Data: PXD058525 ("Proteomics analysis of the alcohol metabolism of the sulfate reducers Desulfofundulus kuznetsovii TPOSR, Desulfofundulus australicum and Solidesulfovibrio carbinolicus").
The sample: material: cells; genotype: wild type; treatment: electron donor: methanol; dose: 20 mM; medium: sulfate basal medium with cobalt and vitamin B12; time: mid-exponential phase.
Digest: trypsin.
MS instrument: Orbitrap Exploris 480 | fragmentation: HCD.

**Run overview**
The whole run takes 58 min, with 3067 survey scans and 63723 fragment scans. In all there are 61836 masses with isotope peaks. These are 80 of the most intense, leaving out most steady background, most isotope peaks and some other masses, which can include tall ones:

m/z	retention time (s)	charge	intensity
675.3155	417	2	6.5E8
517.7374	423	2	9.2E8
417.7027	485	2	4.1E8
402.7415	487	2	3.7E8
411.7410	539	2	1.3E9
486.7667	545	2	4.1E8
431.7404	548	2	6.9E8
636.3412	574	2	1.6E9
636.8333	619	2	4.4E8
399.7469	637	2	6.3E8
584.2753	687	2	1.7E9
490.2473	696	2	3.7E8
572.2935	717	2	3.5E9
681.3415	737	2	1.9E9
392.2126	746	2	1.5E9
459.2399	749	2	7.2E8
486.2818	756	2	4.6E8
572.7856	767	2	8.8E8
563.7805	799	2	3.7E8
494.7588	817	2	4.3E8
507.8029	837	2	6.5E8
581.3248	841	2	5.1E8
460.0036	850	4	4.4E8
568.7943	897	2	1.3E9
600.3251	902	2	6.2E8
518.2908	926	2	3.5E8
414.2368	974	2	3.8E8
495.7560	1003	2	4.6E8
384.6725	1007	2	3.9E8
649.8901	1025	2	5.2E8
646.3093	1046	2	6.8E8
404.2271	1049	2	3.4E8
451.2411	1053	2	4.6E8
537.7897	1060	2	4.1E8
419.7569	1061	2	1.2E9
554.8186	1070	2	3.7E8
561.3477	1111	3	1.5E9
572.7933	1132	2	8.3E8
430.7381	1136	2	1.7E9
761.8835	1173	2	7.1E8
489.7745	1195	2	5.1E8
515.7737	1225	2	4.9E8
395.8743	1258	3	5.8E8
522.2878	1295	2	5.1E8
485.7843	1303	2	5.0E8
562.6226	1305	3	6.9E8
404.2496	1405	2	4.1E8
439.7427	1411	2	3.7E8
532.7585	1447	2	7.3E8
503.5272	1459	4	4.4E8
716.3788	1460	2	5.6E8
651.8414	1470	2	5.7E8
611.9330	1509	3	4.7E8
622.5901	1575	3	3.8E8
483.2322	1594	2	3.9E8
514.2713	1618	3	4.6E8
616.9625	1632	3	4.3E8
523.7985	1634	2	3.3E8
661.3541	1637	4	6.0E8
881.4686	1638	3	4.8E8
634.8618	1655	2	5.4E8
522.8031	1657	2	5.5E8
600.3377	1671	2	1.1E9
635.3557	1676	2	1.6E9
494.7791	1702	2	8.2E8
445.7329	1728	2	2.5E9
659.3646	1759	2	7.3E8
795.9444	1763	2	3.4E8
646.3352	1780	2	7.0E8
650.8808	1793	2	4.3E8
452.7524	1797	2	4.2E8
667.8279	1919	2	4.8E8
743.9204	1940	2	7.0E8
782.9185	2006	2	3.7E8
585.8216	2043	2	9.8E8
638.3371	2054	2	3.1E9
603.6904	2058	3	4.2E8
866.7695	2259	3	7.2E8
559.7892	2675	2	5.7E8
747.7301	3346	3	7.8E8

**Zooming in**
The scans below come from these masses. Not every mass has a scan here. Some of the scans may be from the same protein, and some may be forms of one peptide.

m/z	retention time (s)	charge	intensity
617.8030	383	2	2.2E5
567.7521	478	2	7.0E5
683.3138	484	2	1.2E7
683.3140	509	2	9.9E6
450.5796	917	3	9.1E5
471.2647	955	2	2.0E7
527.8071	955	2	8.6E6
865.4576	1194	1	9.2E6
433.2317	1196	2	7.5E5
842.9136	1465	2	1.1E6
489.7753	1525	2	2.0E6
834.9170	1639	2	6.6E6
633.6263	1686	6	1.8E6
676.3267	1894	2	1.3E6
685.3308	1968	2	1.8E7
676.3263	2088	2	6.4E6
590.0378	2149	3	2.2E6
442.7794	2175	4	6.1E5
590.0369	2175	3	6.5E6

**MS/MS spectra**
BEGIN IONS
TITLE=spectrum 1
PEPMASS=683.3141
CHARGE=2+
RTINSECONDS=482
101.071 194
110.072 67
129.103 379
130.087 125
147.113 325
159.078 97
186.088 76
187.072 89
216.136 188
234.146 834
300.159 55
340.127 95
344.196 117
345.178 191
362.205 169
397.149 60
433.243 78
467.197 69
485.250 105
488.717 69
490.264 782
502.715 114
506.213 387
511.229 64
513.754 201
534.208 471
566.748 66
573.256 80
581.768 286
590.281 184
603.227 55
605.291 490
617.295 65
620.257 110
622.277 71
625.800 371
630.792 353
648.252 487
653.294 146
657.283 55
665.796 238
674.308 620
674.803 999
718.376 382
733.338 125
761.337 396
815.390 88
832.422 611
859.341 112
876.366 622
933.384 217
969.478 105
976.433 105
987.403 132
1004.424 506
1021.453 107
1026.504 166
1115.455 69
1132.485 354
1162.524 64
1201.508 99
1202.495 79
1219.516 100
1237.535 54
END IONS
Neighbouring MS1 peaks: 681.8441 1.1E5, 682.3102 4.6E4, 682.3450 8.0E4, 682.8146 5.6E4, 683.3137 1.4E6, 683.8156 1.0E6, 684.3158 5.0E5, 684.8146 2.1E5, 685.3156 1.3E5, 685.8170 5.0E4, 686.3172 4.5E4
Call: DAH[+15.9949]GHNLDGAQSK 0.90
Annotation:
- y1, 147.113
- y2, 234.146
- y3, 362.205
- y4, 433.243
- y5, 490.264
- y6, 605.291
- y7, 718.376
- y8, 832.422
- y9, 969.478
- y10, 1026.504
- y10++, 513.754
- y11++, 590.281
- y12++, 625.800
- b2, 187.072
- b3, 340.127
- b4, 397.149
- b5, 534.208
- b6, 648.252
- b7, 761.337
- b8, 876.366
- b9, 933.384
- b9++, 467.197
- b10, 1004.424
- b10++, 502.715
- b11, 1132.485
- b11++, 566.748
- b12, 1219.516
- y1-H2O, 129.103
- y1-NH3, 130.087
- y2-H2O, 216.136
- y3-H2O, 344.196
- y3-NH3, 345.178
- y8-NH3, 815.390
- y11-NH3, 1162.524
- y11-NH3++, 581.768
- b8-NH3, 859.341
- b10-NH3, 987.403
- b11-NH3, 1115.455
- b12-H2O, 1201.508
- b12-NH3, 1202.495
- a2, 159.078
- a5, 506.213
- a6, 620.257
- a7, 733.338
- a10, 976.433
- parent-H2O++, 674.308
- parent-NH3++, 674.803
- imm(Q), 101.071
- imm(H), 110.072

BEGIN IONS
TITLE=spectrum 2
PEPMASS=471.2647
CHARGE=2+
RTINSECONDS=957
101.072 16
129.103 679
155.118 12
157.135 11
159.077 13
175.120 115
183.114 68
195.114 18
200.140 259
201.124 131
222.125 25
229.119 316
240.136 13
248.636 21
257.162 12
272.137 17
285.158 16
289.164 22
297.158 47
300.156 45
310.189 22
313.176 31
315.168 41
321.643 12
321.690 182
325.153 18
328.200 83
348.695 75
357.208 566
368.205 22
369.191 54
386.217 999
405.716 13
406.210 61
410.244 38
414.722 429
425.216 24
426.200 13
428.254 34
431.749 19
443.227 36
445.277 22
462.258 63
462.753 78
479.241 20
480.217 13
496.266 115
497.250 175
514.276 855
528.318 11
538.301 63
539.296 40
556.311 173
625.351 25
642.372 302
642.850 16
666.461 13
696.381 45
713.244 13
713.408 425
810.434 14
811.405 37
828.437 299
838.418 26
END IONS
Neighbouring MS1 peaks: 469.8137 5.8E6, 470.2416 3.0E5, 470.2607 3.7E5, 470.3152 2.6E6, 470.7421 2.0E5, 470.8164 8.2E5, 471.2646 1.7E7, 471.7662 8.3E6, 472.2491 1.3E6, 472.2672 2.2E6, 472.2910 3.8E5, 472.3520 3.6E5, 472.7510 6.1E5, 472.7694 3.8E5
Call: LDAKQPNR 0.99
Annotation:
- y1, 175.120
- y2, 289.164
- y3, 386.217
- y4, 514.276
- y5, 642.372
- y5++, 321.690
- y6, 713.408
- y6++, 357.208
- y7, 828.437
- y7++, 414.722
- b2, 229.119
- b3, 300.156
- b4, 428.254
- b5, 556.311
- y2-NH3, 272.137
- y3-H2O, 368.205
- y3-NH3, 369.191
- y4-H2O, 496.266
- y4-NH3, 497.250
- y5-NH3, 625.351
- y5-NH3++, 313.176
- y6-NH3, 696.381
- y6-NH3++, 348.695
- y7-NH3, 811.405
- y7-H2O++, 405.716
- y7-NH3++, 406.210
- b4-H2O, 410.244
- b5-H2O, 538.301
- a2, 201.124
- a5, 528.318
- parent-H2O++, 462.258
- parent-NH3++, 462.753
- int AK, 200.140
- int KQ, 257.162
- int DAK, 315.168
- int AKQ, 328.200
- int DAKQ, 443.227
- imm(Q), 101.072

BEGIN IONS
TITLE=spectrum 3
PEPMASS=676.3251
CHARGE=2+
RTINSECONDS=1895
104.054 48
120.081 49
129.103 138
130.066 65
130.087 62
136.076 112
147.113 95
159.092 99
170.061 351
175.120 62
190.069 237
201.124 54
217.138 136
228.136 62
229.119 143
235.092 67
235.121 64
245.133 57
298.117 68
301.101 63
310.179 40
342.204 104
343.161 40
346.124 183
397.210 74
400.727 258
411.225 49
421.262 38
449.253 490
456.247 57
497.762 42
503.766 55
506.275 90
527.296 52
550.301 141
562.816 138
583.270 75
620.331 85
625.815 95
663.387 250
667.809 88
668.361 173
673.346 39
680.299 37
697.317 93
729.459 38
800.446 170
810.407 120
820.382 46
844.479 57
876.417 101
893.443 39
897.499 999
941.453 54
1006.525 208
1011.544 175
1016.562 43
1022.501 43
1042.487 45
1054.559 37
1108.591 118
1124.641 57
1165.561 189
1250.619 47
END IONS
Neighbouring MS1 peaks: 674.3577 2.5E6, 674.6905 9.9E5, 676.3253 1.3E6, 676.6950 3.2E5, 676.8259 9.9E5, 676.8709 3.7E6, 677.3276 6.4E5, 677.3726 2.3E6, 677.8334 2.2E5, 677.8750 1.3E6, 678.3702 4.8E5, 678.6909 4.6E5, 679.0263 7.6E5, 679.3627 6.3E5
Call: none found

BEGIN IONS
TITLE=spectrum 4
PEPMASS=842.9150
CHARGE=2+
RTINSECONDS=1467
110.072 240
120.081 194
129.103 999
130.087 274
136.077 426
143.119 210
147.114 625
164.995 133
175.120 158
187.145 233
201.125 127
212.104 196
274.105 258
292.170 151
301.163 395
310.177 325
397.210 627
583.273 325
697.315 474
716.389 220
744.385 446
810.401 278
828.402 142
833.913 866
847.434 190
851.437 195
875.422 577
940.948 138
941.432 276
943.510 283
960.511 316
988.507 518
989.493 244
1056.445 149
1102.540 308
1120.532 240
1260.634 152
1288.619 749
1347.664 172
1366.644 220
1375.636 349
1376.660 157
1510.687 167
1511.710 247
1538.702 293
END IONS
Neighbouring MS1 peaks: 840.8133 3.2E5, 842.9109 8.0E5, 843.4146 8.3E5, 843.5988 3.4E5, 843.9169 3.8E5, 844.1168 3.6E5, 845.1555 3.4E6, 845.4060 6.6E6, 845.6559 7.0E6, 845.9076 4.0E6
Call: SGRW[+15.9949]QIMINGESYK 0.75; alternatively SGRWQIM[+15.9949]INGESYK 0.20
The peaks do not settle the modification site.
Annotation under the best match:
- y1, 147.114
- y2, 310.177
- y3, 397.210
- y5, 583.273
- y6, 697.315
- y7, 810.401
- y8, 941.432
- b3, 301.163
- b6, 744.385
- b7, 875.422
- b8, 988.507
- b9, 1102.540
- b11, 1288.619
- b12, 1375.636
- b13, 1538.702
- y1-H2O, 129.103
- y1-NH3, 130.087
- y11-H2O, 1366.644
- a6, 716.389
- a8, 960.511
- parent-H2O++, 833.913
- int GES, 274.105
- imm(Y), 136.077

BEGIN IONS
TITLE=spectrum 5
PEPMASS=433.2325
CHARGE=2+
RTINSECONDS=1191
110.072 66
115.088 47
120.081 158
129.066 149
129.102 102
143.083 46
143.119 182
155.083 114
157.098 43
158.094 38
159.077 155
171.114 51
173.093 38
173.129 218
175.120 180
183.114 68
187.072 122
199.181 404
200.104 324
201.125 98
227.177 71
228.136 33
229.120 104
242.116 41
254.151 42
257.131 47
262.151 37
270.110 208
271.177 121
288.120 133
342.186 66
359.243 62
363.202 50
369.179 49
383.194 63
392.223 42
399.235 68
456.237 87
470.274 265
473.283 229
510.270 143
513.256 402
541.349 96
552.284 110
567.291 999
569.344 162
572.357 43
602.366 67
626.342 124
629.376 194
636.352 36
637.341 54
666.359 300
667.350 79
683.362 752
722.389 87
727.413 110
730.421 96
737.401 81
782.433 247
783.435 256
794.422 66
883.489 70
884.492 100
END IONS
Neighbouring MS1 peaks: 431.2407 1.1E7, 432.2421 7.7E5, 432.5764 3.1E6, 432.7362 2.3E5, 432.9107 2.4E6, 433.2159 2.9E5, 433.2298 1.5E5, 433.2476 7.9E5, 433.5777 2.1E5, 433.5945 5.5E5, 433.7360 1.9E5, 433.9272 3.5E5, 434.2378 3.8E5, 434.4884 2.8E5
Call: AGAVGFSTR 0.99
Annotation:
- y1, 175.120
- y3, 363.202
- y4, 510.270
- y5, 567.291
- y6, 666.359
- y7, 737.401
- y8, 794.422
- b2, 129.066
- b3, 200.104
- y1-NH3, 158.094
- int GAV, 228.136
- imm(F), 120.081

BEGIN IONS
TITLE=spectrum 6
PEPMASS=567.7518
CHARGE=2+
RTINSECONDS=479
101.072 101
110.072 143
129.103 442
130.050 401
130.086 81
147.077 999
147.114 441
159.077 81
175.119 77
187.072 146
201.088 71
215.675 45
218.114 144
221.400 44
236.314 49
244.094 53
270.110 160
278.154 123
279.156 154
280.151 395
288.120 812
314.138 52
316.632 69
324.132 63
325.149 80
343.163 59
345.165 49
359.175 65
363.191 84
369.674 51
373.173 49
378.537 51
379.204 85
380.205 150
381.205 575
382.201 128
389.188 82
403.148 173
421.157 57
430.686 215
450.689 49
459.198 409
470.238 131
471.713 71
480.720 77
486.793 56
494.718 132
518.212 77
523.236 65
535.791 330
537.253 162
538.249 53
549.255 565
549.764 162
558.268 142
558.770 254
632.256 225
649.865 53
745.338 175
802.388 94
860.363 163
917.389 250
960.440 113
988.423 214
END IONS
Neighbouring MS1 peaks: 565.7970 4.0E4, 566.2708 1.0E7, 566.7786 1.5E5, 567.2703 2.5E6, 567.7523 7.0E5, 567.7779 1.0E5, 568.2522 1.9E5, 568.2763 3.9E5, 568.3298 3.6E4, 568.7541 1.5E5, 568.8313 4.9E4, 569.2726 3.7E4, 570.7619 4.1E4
Call: DAHGHNLDGAQ 0.99
Annotation:
- y1, 147.077
- y2, 218.114
- b2, 187.072
- b3, 324.132
- b5, 518.212
- b6, 632.256
- b6++, 316.632
- b7, 745.338
- b7++, 373.173
- b8, 860.363
- b8++, 430.686
- b9, 917.389
- b9++, 459.198
- b10, 988.423
- b10++, 494.718
- y1-NH3, 130.050
- y2-NH3, 201.088
- b9-NH3++, 450.689
- a2, 159.077
- int DGA, 244.094
- int NLD, 343.163
- imm(Q), 101.072
- imm(H), 110.072

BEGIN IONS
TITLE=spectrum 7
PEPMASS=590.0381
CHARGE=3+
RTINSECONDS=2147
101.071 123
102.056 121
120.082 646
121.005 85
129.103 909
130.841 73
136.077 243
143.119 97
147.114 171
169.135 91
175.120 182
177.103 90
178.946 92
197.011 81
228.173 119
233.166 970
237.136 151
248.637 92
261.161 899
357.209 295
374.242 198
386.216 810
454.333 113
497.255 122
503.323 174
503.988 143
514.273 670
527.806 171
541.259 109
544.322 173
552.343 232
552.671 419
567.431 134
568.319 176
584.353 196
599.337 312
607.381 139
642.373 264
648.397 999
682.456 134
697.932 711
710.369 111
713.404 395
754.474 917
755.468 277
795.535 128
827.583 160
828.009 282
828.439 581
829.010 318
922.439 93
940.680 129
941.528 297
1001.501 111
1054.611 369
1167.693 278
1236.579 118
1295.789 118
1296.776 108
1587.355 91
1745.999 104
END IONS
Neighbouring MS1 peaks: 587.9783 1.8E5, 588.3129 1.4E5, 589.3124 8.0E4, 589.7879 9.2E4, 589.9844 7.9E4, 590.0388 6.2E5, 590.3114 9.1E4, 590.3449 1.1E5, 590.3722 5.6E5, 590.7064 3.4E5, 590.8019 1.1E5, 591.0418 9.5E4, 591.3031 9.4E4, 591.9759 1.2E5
Against scan 2, this peptide measures about 826.58 Da heavier. The peaks in common include scan 2's y1, y3, y4, y5, y6, y6++ and y7. Moved by the same mass, divided by the ion's charge: that scan's y7++ to 828.009 (y14++ here).
Call: IFIVKLLLDAKQPNR 0.99
Annotation:
- y1, 175.120
- y3, 386.216
- y4, 514.273
- y5, 642.373
- y6, 713.404
- y6++, 357.209
- y7, 828.439
- y8, 941.528
- y9, 1054.611
- y9++, 527.806
- y10, 1167.693
- y10++, 584.353
- y11, 1295.789
- y11++, 648.397
- y12++, 697.932
- y13++, 754.474
- y14++, 828.009
- y14+++, 552.343
- b2, 261.161
- b3, 374.242
- b7, 827.583
- y4-NH3, 497.255
- a2, 233.166
- int VK, 228.173
- imm(Q), 101.071
- imm(F), 120.082

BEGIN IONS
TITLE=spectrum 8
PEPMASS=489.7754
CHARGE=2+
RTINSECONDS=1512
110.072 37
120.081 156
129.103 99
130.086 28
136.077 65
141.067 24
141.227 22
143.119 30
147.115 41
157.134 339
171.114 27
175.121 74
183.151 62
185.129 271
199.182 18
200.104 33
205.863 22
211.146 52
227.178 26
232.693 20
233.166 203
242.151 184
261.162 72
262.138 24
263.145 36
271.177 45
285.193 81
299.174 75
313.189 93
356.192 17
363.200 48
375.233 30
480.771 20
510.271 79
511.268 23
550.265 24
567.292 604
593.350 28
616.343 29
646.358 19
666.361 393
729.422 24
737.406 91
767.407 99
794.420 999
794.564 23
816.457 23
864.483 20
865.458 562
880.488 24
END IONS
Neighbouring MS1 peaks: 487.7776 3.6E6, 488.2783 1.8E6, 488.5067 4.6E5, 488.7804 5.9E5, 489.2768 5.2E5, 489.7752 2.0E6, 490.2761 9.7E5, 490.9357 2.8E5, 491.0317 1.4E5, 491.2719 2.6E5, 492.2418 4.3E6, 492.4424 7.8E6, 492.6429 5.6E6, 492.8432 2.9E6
Relative to scan 5, this peptide measures about 113.09 Da heavier. The peaks in common include scan 5's y1, y3, y4, y5, y6, y7 and y8. Shifted by that mass: that scan's b2 to 242.151 (b3 here), b3 to 313.189 (b4 here).
Call: IAGAVGFSTR 0.99
Annotation:
- y1, 175.121
- y3, 363.200
- y4, 510.271
- y5, 567.292
- y6, 666.361
- y7, 737.406
- y8, 794.420
- y9, 865.458
- b2, 185.129
- b3, 242.151
- b4, 313.189
- b7, 616.343
- y5-NH3, 550.265
- a2, 157.134
- a4, 285.193
- parent-H2O++, 480.771
- int AV-CO, 143.119
- int AV, 171.114
- int AGA, 200.104
- int AGAV, 299.174
- imm(F), 120.081

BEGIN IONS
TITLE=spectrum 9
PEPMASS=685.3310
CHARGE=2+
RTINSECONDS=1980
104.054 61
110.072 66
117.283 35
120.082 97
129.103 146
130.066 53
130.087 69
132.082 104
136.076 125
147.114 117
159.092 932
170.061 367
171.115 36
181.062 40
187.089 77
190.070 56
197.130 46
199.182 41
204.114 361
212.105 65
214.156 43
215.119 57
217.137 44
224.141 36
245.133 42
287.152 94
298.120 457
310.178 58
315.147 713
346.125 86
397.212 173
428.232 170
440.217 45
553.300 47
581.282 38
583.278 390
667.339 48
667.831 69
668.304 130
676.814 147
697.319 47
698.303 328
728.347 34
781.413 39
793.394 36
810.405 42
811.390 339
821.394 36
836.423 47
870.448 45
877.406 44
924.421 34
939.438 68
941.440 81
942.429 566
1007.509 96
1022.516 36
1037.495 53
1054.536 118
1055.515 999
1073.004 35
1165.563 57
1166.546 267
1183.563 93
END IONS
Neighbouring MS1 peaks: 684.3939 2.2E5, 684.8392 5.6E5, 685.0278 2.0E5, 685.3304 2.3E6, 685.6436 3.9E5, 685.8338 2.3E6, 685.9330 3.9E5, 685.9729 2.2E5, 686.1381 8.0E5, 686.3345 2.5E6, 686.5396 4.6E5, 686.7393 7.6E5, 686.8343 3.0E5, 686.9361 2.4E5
Call: WQIMIN[+0.9840]GESYK 0.99
Annotation:
- y1, 147.114
- y2, 310.178
- y3, 397.212
- y5, 583.278
- y6, 698.303
- y7, 811.390
- y8, 942.429
- y9, 1055.515
- y10, 1183.563
- b2, 315.147
- b3, 428.232
- y1-H2O, 129.103
- y1-NH3, 130.087
- y8-H2O, 924.421
- y9-H2O, 1037.495
- y10-H2O, 1165.563
- y10-NH3, 1166.546
- b2-NH3, 298.120
- a2, 287.152
- parent-NH3++, 676.814
- int IM-CO, 217.137
- int IM, 245.133
- imm(M), 104.054
- imm(Y), 136.076
- imm(W), 159.092

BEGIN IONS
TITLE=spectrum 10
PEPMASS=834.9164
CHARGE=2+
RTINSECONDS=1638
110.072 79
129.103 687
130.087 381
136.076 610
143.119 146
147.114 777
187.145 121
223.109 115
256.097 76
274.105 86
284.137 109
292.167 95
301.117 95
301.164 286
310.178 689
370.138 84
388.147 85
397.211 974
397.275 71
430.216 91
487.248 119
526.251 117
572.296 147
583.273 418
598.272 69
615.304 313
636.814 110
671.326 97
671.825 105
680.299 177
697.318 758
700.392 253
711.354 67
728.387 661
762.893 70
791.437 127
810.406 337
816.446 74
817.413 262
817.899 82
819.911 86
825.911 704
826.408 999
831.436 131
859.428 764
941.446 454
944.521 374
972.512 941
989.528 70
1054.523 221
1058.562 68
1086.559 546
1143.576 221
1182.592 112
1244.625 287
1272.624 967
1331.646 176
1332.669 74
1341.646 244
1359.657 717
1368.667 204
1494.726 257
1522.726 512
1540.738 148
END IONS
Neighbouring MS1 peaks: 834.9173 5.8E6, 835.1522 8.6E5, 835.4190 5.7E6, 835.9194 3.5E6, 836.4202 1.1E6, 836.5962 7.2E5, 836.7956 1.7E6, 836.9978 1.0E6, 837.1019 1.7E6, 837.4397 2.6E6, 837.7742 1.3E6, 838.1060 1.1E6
Against scan 9, this peptide measures about 299.17 Da heavier. Shared peaks include that scan's y1, y2, y3 and y5.
Call: SGRWQIMINGESYK 0.99
Annotation:
- y1, 147.114
- y2, 310.178
- y3, 397.211
- y4, 526.251
- y5, 583.273
- y6, 697.318
- y7, 810.406
- y8, 941.446
- y9, 1054.523
- y10, 1182.592
- y11, 1368.667
- y12++, 762.893
- b3, 301.164
- b4, 487.248
- b5, 615.304
- b6, 728.387
- b7, 859.428
- b7++, 430.216
- b8, 972.512
- b9, 1086.559
- b10, 1143.576
- b10++, 572.296
- b11, 1272.624
- b11++, 636.814
- b12, 1359.657
- b13, 1522.726
- y1-H2O, 129.103
- y1-NH3, 130.087
- y2-H2O, 292.167
- y6-NH3, 680.299
- b3-NH3, 284.137
- b5-NH3, 598.272
- b6-NH3, 711.354
- b12-H2O, 1341.646
- b12-H2O++, 671.326
- b12-NH3++, 671.825
- a6, 700.392
- a7, 831.436
- a8, 944.521
- a9, 1058.562
- a11, 1244.625
- a13, 1494.726
- parent-H2O++, 825.911
- parent-NH3++, 826.408
- int GES-H2O, 256.097
- int GES, 274.105
- int NGE, 301.117
- int NGES, 388.147
- imm(Y), 136.076

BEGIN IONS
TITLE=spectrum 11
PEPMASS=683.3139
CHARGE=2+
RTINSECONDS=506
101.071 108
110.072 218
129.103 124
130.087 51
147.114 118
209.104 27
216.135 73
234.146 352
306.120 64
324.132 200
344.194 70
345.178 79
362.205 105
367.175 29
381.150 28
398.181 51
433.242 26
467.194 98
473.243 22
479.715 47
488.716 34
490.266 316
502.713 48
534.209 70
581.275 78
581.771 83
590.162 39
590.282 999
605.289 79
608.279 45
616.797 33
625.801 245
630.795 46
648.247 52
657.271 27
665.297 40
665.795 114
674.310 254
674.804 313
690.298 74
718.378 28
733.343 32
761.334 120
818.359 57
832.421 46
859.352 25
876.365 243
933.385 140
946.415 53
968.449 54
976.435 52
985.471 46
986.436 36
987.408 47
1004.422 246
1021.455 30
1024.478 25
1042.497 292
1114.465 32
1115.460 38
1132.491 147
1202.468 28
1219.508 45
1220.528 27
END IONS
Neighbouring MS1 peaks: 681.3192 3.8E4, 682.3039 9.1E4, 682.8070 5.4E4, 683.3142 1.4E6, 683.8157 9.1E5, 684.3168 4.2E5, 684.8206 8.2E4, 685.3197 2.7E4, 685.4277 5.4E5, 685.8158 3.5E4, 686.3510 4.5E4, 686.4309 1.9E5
Same precursor as scan 1 and at about the same time. A modification may sit on another residue here, which would move the fragments between the two sites. The peaks in common include scan 1's y3, y4, y5, y6, y7, y8, y11++ and y12++.
Call: DAHGH[+15.9949]NLDGAQSK 0.90
Annotation:
- y1, 147.114
- y2, 234.146
- y3, 362.205
- y4, 433.242
- y5, 490.266
- y6, 605.289
- y7, 718.378
- y8, 832.421
- y9, 985.471
- y10, 1042.497
- y11++, 590.282
- y12++, 625.801
- b3, 324.132
- b4, 381.150
- b5, 534.209
- b6, 648.247
- b7, 761.334
- b8, 876.365
- b9, 933.385
- b9++, 467.194
- b10, 1004.422
- b10++, 502.713
- b11, 1132.491
- b12, 1219.508
- y1-H2O, 129.103
- y1-NH3, 130.087
- y2-H2O, 216.135
- y3-H2O, 344.194
- y3-NH3, 345.178
- y5-NH3, 473.243
- y9-NH3, 968.449
- y10-H2O, 1024.478
- y11-H2O++, 581.275
- y11-NH3++, 581.771
- y12-H2O++, 616.797
- b3-H2O, 306.120
- b10-NH3, 987.408
- b11-H2O, 1114.465
- b11-NH3, 1115.460
- a7, 733.343
- parent-H2O++, 674.310
- parent-NH3++, 674.804
- int AH, 209.104
- imm(Q), 101.071
- imm(H), 110.072

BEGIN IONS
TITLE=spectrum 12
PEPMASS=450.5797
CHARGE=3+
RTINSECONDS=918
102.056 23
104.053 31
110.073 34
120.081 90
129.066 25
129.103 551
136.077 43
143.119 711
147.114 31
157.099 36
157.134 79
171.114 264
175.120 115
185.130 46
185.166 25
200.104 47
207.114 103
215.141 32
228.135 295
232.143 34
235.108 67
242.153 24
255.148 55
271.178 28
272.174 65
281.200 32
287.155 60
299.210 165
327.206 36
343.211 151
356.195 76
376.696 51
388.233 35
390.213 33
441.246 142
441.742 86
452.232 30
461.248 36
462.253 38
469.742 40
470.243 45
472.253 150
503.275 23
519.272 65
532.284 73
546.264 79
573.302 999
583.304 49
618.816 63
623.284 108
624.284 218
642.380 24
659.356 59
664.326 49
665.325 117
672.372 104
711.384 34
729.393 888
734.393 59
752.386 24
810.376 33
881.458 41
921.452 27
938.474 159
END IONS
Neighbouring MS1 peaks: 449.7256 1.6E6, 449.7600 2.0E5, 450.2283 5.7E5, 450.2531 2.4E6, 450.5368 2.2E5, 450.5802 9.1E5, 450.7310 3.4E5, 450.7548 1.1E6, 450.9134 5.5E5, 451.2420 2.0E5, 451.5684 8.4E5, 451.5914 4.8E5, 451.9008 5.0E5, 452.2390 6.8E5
Against scan 8, this peptide measures about 371.18 Da heavier. The peaks in common include that scan's b2 and b3. Moved by the same mass: scan 8's y3 to 734.393 (y6 here), y4 to 881.458 (y7 here), y5 to 938.474 (y8 here).
Call: IAGAVGFSTRENK 0.90
Annotation:
- y1, 147.114
- y6, 734.393
- y7, 881.458
- y8, 938.474
- y8++, 469.742
- y9++, 519.272
- y11++, 583.304
- y12++, 618.816
- b2, 185.130
- b3, 242.153
- y1-H2O, 129.103
- y8-NH3, 921.452
- b10-NH3++, 472.253
- a2, 157.134
- imm(E), 102.056
- imm(F), 120.081
- y8++ 13C, 470.243
Likely also present: GLGVTEAPR/2 at m/z 450.25, with b2 171.114, y1 175.120, b3 228.135, y2 272.174, b4 327.206, y3 343.211, y5 573.302, y6 672.372, y7 729.393

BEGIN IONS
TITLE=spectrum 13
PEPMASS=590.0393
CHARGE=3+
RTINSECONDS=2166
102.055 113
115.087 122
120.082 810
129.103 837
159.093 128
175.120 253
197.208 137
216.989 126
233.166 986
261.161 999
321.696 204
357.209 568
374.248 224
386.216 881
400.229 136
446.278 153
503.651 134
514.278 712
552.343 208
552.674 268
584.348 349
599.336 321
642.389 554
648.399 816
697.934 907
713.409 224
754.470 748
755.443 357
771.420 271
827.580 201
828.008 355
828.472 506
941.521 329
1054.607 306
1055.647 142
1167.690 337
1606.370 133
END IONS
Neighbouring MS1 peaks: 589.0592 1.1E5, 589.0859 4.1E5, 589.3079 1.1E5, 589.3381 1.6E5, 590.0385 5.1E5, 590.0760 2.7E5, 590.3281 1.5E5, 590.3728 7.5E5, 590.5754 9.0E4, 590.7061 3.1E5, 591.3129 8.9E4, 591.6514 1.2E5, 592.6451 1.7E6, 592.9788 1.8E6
The same precursor as scan 7 and at about the same time. Recurring here: that scan's y9, y10, y10++, y11++, y12++, y13++, y14++ and y14+++.
Call: IFIVKLLLDAKQPNR 0.99
Annotation:
- y1, 175.120
- y3, 386.216
- y4, 514.278
- y6, 713.409
- y6++, 357.209
- y8, 941.521
- y9, 1054.607
- y10, 1167.690
- y10++, 584.348
- y11++, 648.399
- y12++, 697.934
- y13++, 754.470
- y14++, 828.008
- y14+++, 552.343
- b2, 261.161
- b3, 374.248
- b7, 827.580
- a2, 233.166
- imm(F), 120.082
- y14+++ 13C, 552.674

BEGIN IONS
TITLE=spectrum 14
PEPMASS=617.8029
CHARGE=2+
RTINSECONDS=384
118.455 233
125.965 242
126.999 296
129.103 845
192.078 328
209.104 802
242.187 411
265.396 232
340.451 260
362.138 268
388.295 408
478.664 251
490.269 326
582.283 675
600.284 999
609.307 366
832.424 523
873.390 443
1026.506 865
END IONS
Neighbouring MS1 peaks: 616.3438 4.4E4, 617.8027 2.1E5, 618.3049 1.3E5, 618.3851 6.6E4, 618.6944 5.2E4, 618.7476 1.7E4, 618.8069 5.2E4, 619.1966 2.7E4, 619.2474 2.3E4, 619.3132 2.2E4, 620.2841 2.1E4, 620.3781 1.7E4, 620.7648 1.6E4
Against scan 11, the neutral mass is about 131.02 Da lighter. Shared peaks include that scan's y5 and y8. Shifted by that mass: scan 11's b10 to 873.390 (b9 here).
Call: AHGHNLDGAQSK 0.90
Annotation:
- y5, 490.269
- y8, 832.424
- y10, 1026.506
- y11++, 582.283
- b2, 209.104
- b9, 873.390
- y1-H2O, 129.103

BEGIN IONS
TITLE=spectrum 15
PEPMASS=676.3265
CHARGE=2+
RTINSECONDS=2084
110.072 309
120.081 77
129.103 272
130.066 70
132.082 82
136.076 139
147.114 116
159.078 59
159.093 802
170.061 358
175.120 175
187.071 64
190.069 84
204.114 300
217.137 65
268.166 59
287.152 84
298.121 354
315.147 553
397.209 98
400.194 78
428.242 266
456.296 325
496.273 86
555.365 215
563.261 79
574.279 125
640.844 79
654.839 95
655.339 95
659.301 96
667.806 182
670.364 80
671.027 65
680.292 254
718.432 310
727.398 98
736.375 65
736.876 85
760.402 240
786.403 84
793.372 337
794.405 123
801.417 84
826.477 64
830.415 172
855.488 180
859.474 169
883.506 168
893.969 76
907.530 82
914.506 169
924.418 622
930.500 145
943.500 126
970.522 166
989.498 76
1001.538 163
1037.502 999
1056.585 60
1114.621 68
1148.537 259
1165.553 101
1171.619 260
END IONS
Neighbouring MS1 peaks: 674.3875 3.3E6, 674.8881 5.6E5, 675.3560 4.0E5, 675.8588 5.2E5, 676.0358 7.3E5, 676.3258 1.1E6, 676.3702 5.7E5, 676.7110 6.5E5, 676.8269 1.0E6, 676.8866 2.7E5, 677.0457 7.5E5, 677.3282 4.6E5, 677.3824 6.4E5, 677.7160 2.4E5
Relative to scan 9, this peptide measures about 18.01 Da lighter. Recurring here: that scan's b2, y1 and y3. Shifted by that mass: that scan's y6 to 680.292, y7 to 793.372, y8 to 924.418, y9 to 1037.502, y10 to 1165.553.
Call: WQIMIN[-17.0265]GESYK 0.70
Annotation:
- y1, 147.114
- y3, 397.209
- y6, 680.292
- y7, 793.372
- y8, 924.418
- y9, 1037.502
- y10, 1165.553
- b2, 315.147
- y1-H2O, 129.103
- y10-NH3, 1148.537
- y10-H2O++, 574.279
- b2-NH3, 298.121
- a2, 287.152
- parent-NH3++, 667.806
- int GE-CO, 159.078
- int GE, 187.071
- imm(Y), 136.076
- imm(W), 159.093

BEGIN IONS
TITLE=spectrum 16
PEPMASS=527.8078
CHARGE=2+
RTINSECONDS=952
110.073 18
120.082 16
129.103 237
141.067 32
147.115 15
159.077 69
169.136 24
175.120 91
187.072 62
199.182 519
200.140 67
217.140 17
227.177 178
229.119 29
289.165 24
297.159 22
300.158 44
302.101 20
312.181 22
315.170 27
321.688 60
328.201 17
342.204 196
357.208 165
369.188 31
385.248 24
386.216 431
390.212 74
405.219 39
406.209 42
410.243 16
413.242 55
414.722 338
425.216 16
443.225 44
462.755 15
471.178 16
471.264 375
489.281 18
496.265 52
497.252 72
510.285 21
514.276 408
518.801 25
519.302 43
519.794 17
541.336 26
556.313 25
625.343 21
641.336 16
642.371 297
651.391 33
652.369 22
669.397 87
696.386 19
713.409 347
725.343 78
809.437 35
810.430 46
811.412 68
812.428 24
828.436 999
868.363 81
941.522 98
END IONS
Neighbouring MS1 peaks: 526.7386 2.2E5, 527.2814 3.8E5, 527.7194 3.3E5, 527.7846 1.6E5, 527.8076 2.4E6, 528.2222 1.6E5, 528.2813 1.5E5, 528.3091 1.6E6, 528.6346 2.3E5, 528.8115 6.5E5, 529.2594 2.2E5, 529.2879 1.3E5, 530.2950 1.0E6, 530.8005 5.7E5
Relative to scan 2, the neutral mass is about 113.09 Da heavier. The two peak together, so the shorter may have broken off the longer in the ion source. Recurring here: scan 2's y3, y4, y5, y5++, y6, y6++, y7 and y7++. Shifted by that mass: scan 2's b2 to 342.204 (b3 here), b3 to 413.242 (b4 here), b4 to 541.336 (b5 here), b5 to 669.397 (b6 here).
Call: LLDAKQPNR 0.99
Annotation:
- y1, 175.120
- y2, 289.165
- y3, 386.216
- y4, 514.276
- y5, 642.371
- y5++, 321.688
- y6, 713.409
- y6++, 357.208
- y7, 828.436
- y7++, 414.722
- y8, 941.522
- y8++, 471.264
- b2, 227.177
- b3, 342.204
- b4, 413.242
- b5, 541.336
- b6, 669.397
- y3-NH3, 369.188
- y4-H2O, 496.265
- y4-NH3, 497.252
- y5-NH3, 625.343
- y6-NH3, 696.386
- y7-H2O, 810.430
- y7-NH3, 811.412
- y7-NH3++, 406.209
- y8-NH3++, 462.755
- b6-H2O, 651.391
- b6-NH3, 652.369
- a2, 199.182
- a4, 385.248
- parent-H2O++, 518.801
- int DA-CO, 159.077
- int DA, 187.072
- int AK, 200.140
- int LD, 229.119
- int LDA, 300.158
- int DAK, 315.170
- int AKQ, 328.201
- int DAKQ, 443.225

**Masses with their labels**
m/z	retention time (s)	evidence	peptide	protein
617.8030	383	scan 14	AHGHNLDGAQSK	aprA
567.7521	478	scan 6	DAHGHNLDGAQ	aprA
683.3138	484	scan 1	DAH[+15.9949]GHNLDGAQSK	aprA
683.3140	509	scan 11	DAHGH[+15.9949]NLDGAQSK	aprA
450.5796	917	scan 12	IAGAVGFSTRENK	aprA
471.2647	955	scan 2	LDAKQPNR	aprA
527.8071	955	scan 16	LLDAKQPNR	aprA
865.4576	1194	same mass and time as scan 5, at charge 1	AGAVGFSTR	aprA
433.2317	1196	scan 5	AGAVGFSTR	aprA
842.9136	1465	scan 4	SGRW[+15.9949]QIMINGESYK (site uncertain)	aprA
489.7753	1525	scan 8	IAGAVGFSTR	aprA
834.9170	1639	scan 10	SGRWQIMINGESYK	aprA
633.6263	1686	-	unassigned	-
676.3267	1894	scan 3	unassigned	-
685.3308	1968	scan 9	WQIMIN[+0.9840]GESYK	aprA
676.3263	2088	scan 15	WQIMIN[-17.0265]GESYK (uncertain)	aprA, if the peptide is right
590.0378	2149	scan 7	IFIVKLLLDAKQPNR	aprA
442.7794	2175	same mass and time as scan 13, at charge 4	IFIVKLLLDAKQPNR	aprA
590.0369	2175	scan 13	IFIVKLLLDAKQPNR	aprA

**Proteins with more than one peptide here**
- Scans 1, 2, 4, 5, 6, 7, 8, 9, 10, 11, 12, 13, 14 and 16: 11 peptides of Adenylyl-sulfate reductase subunit alpha (aprA, A0A4P6HRV0, Solidesulfovibrio carbinolicus). These scans cover residues 131-143, 158-171 and 191-218 of its 666 residues. Scan 15 may belong here too.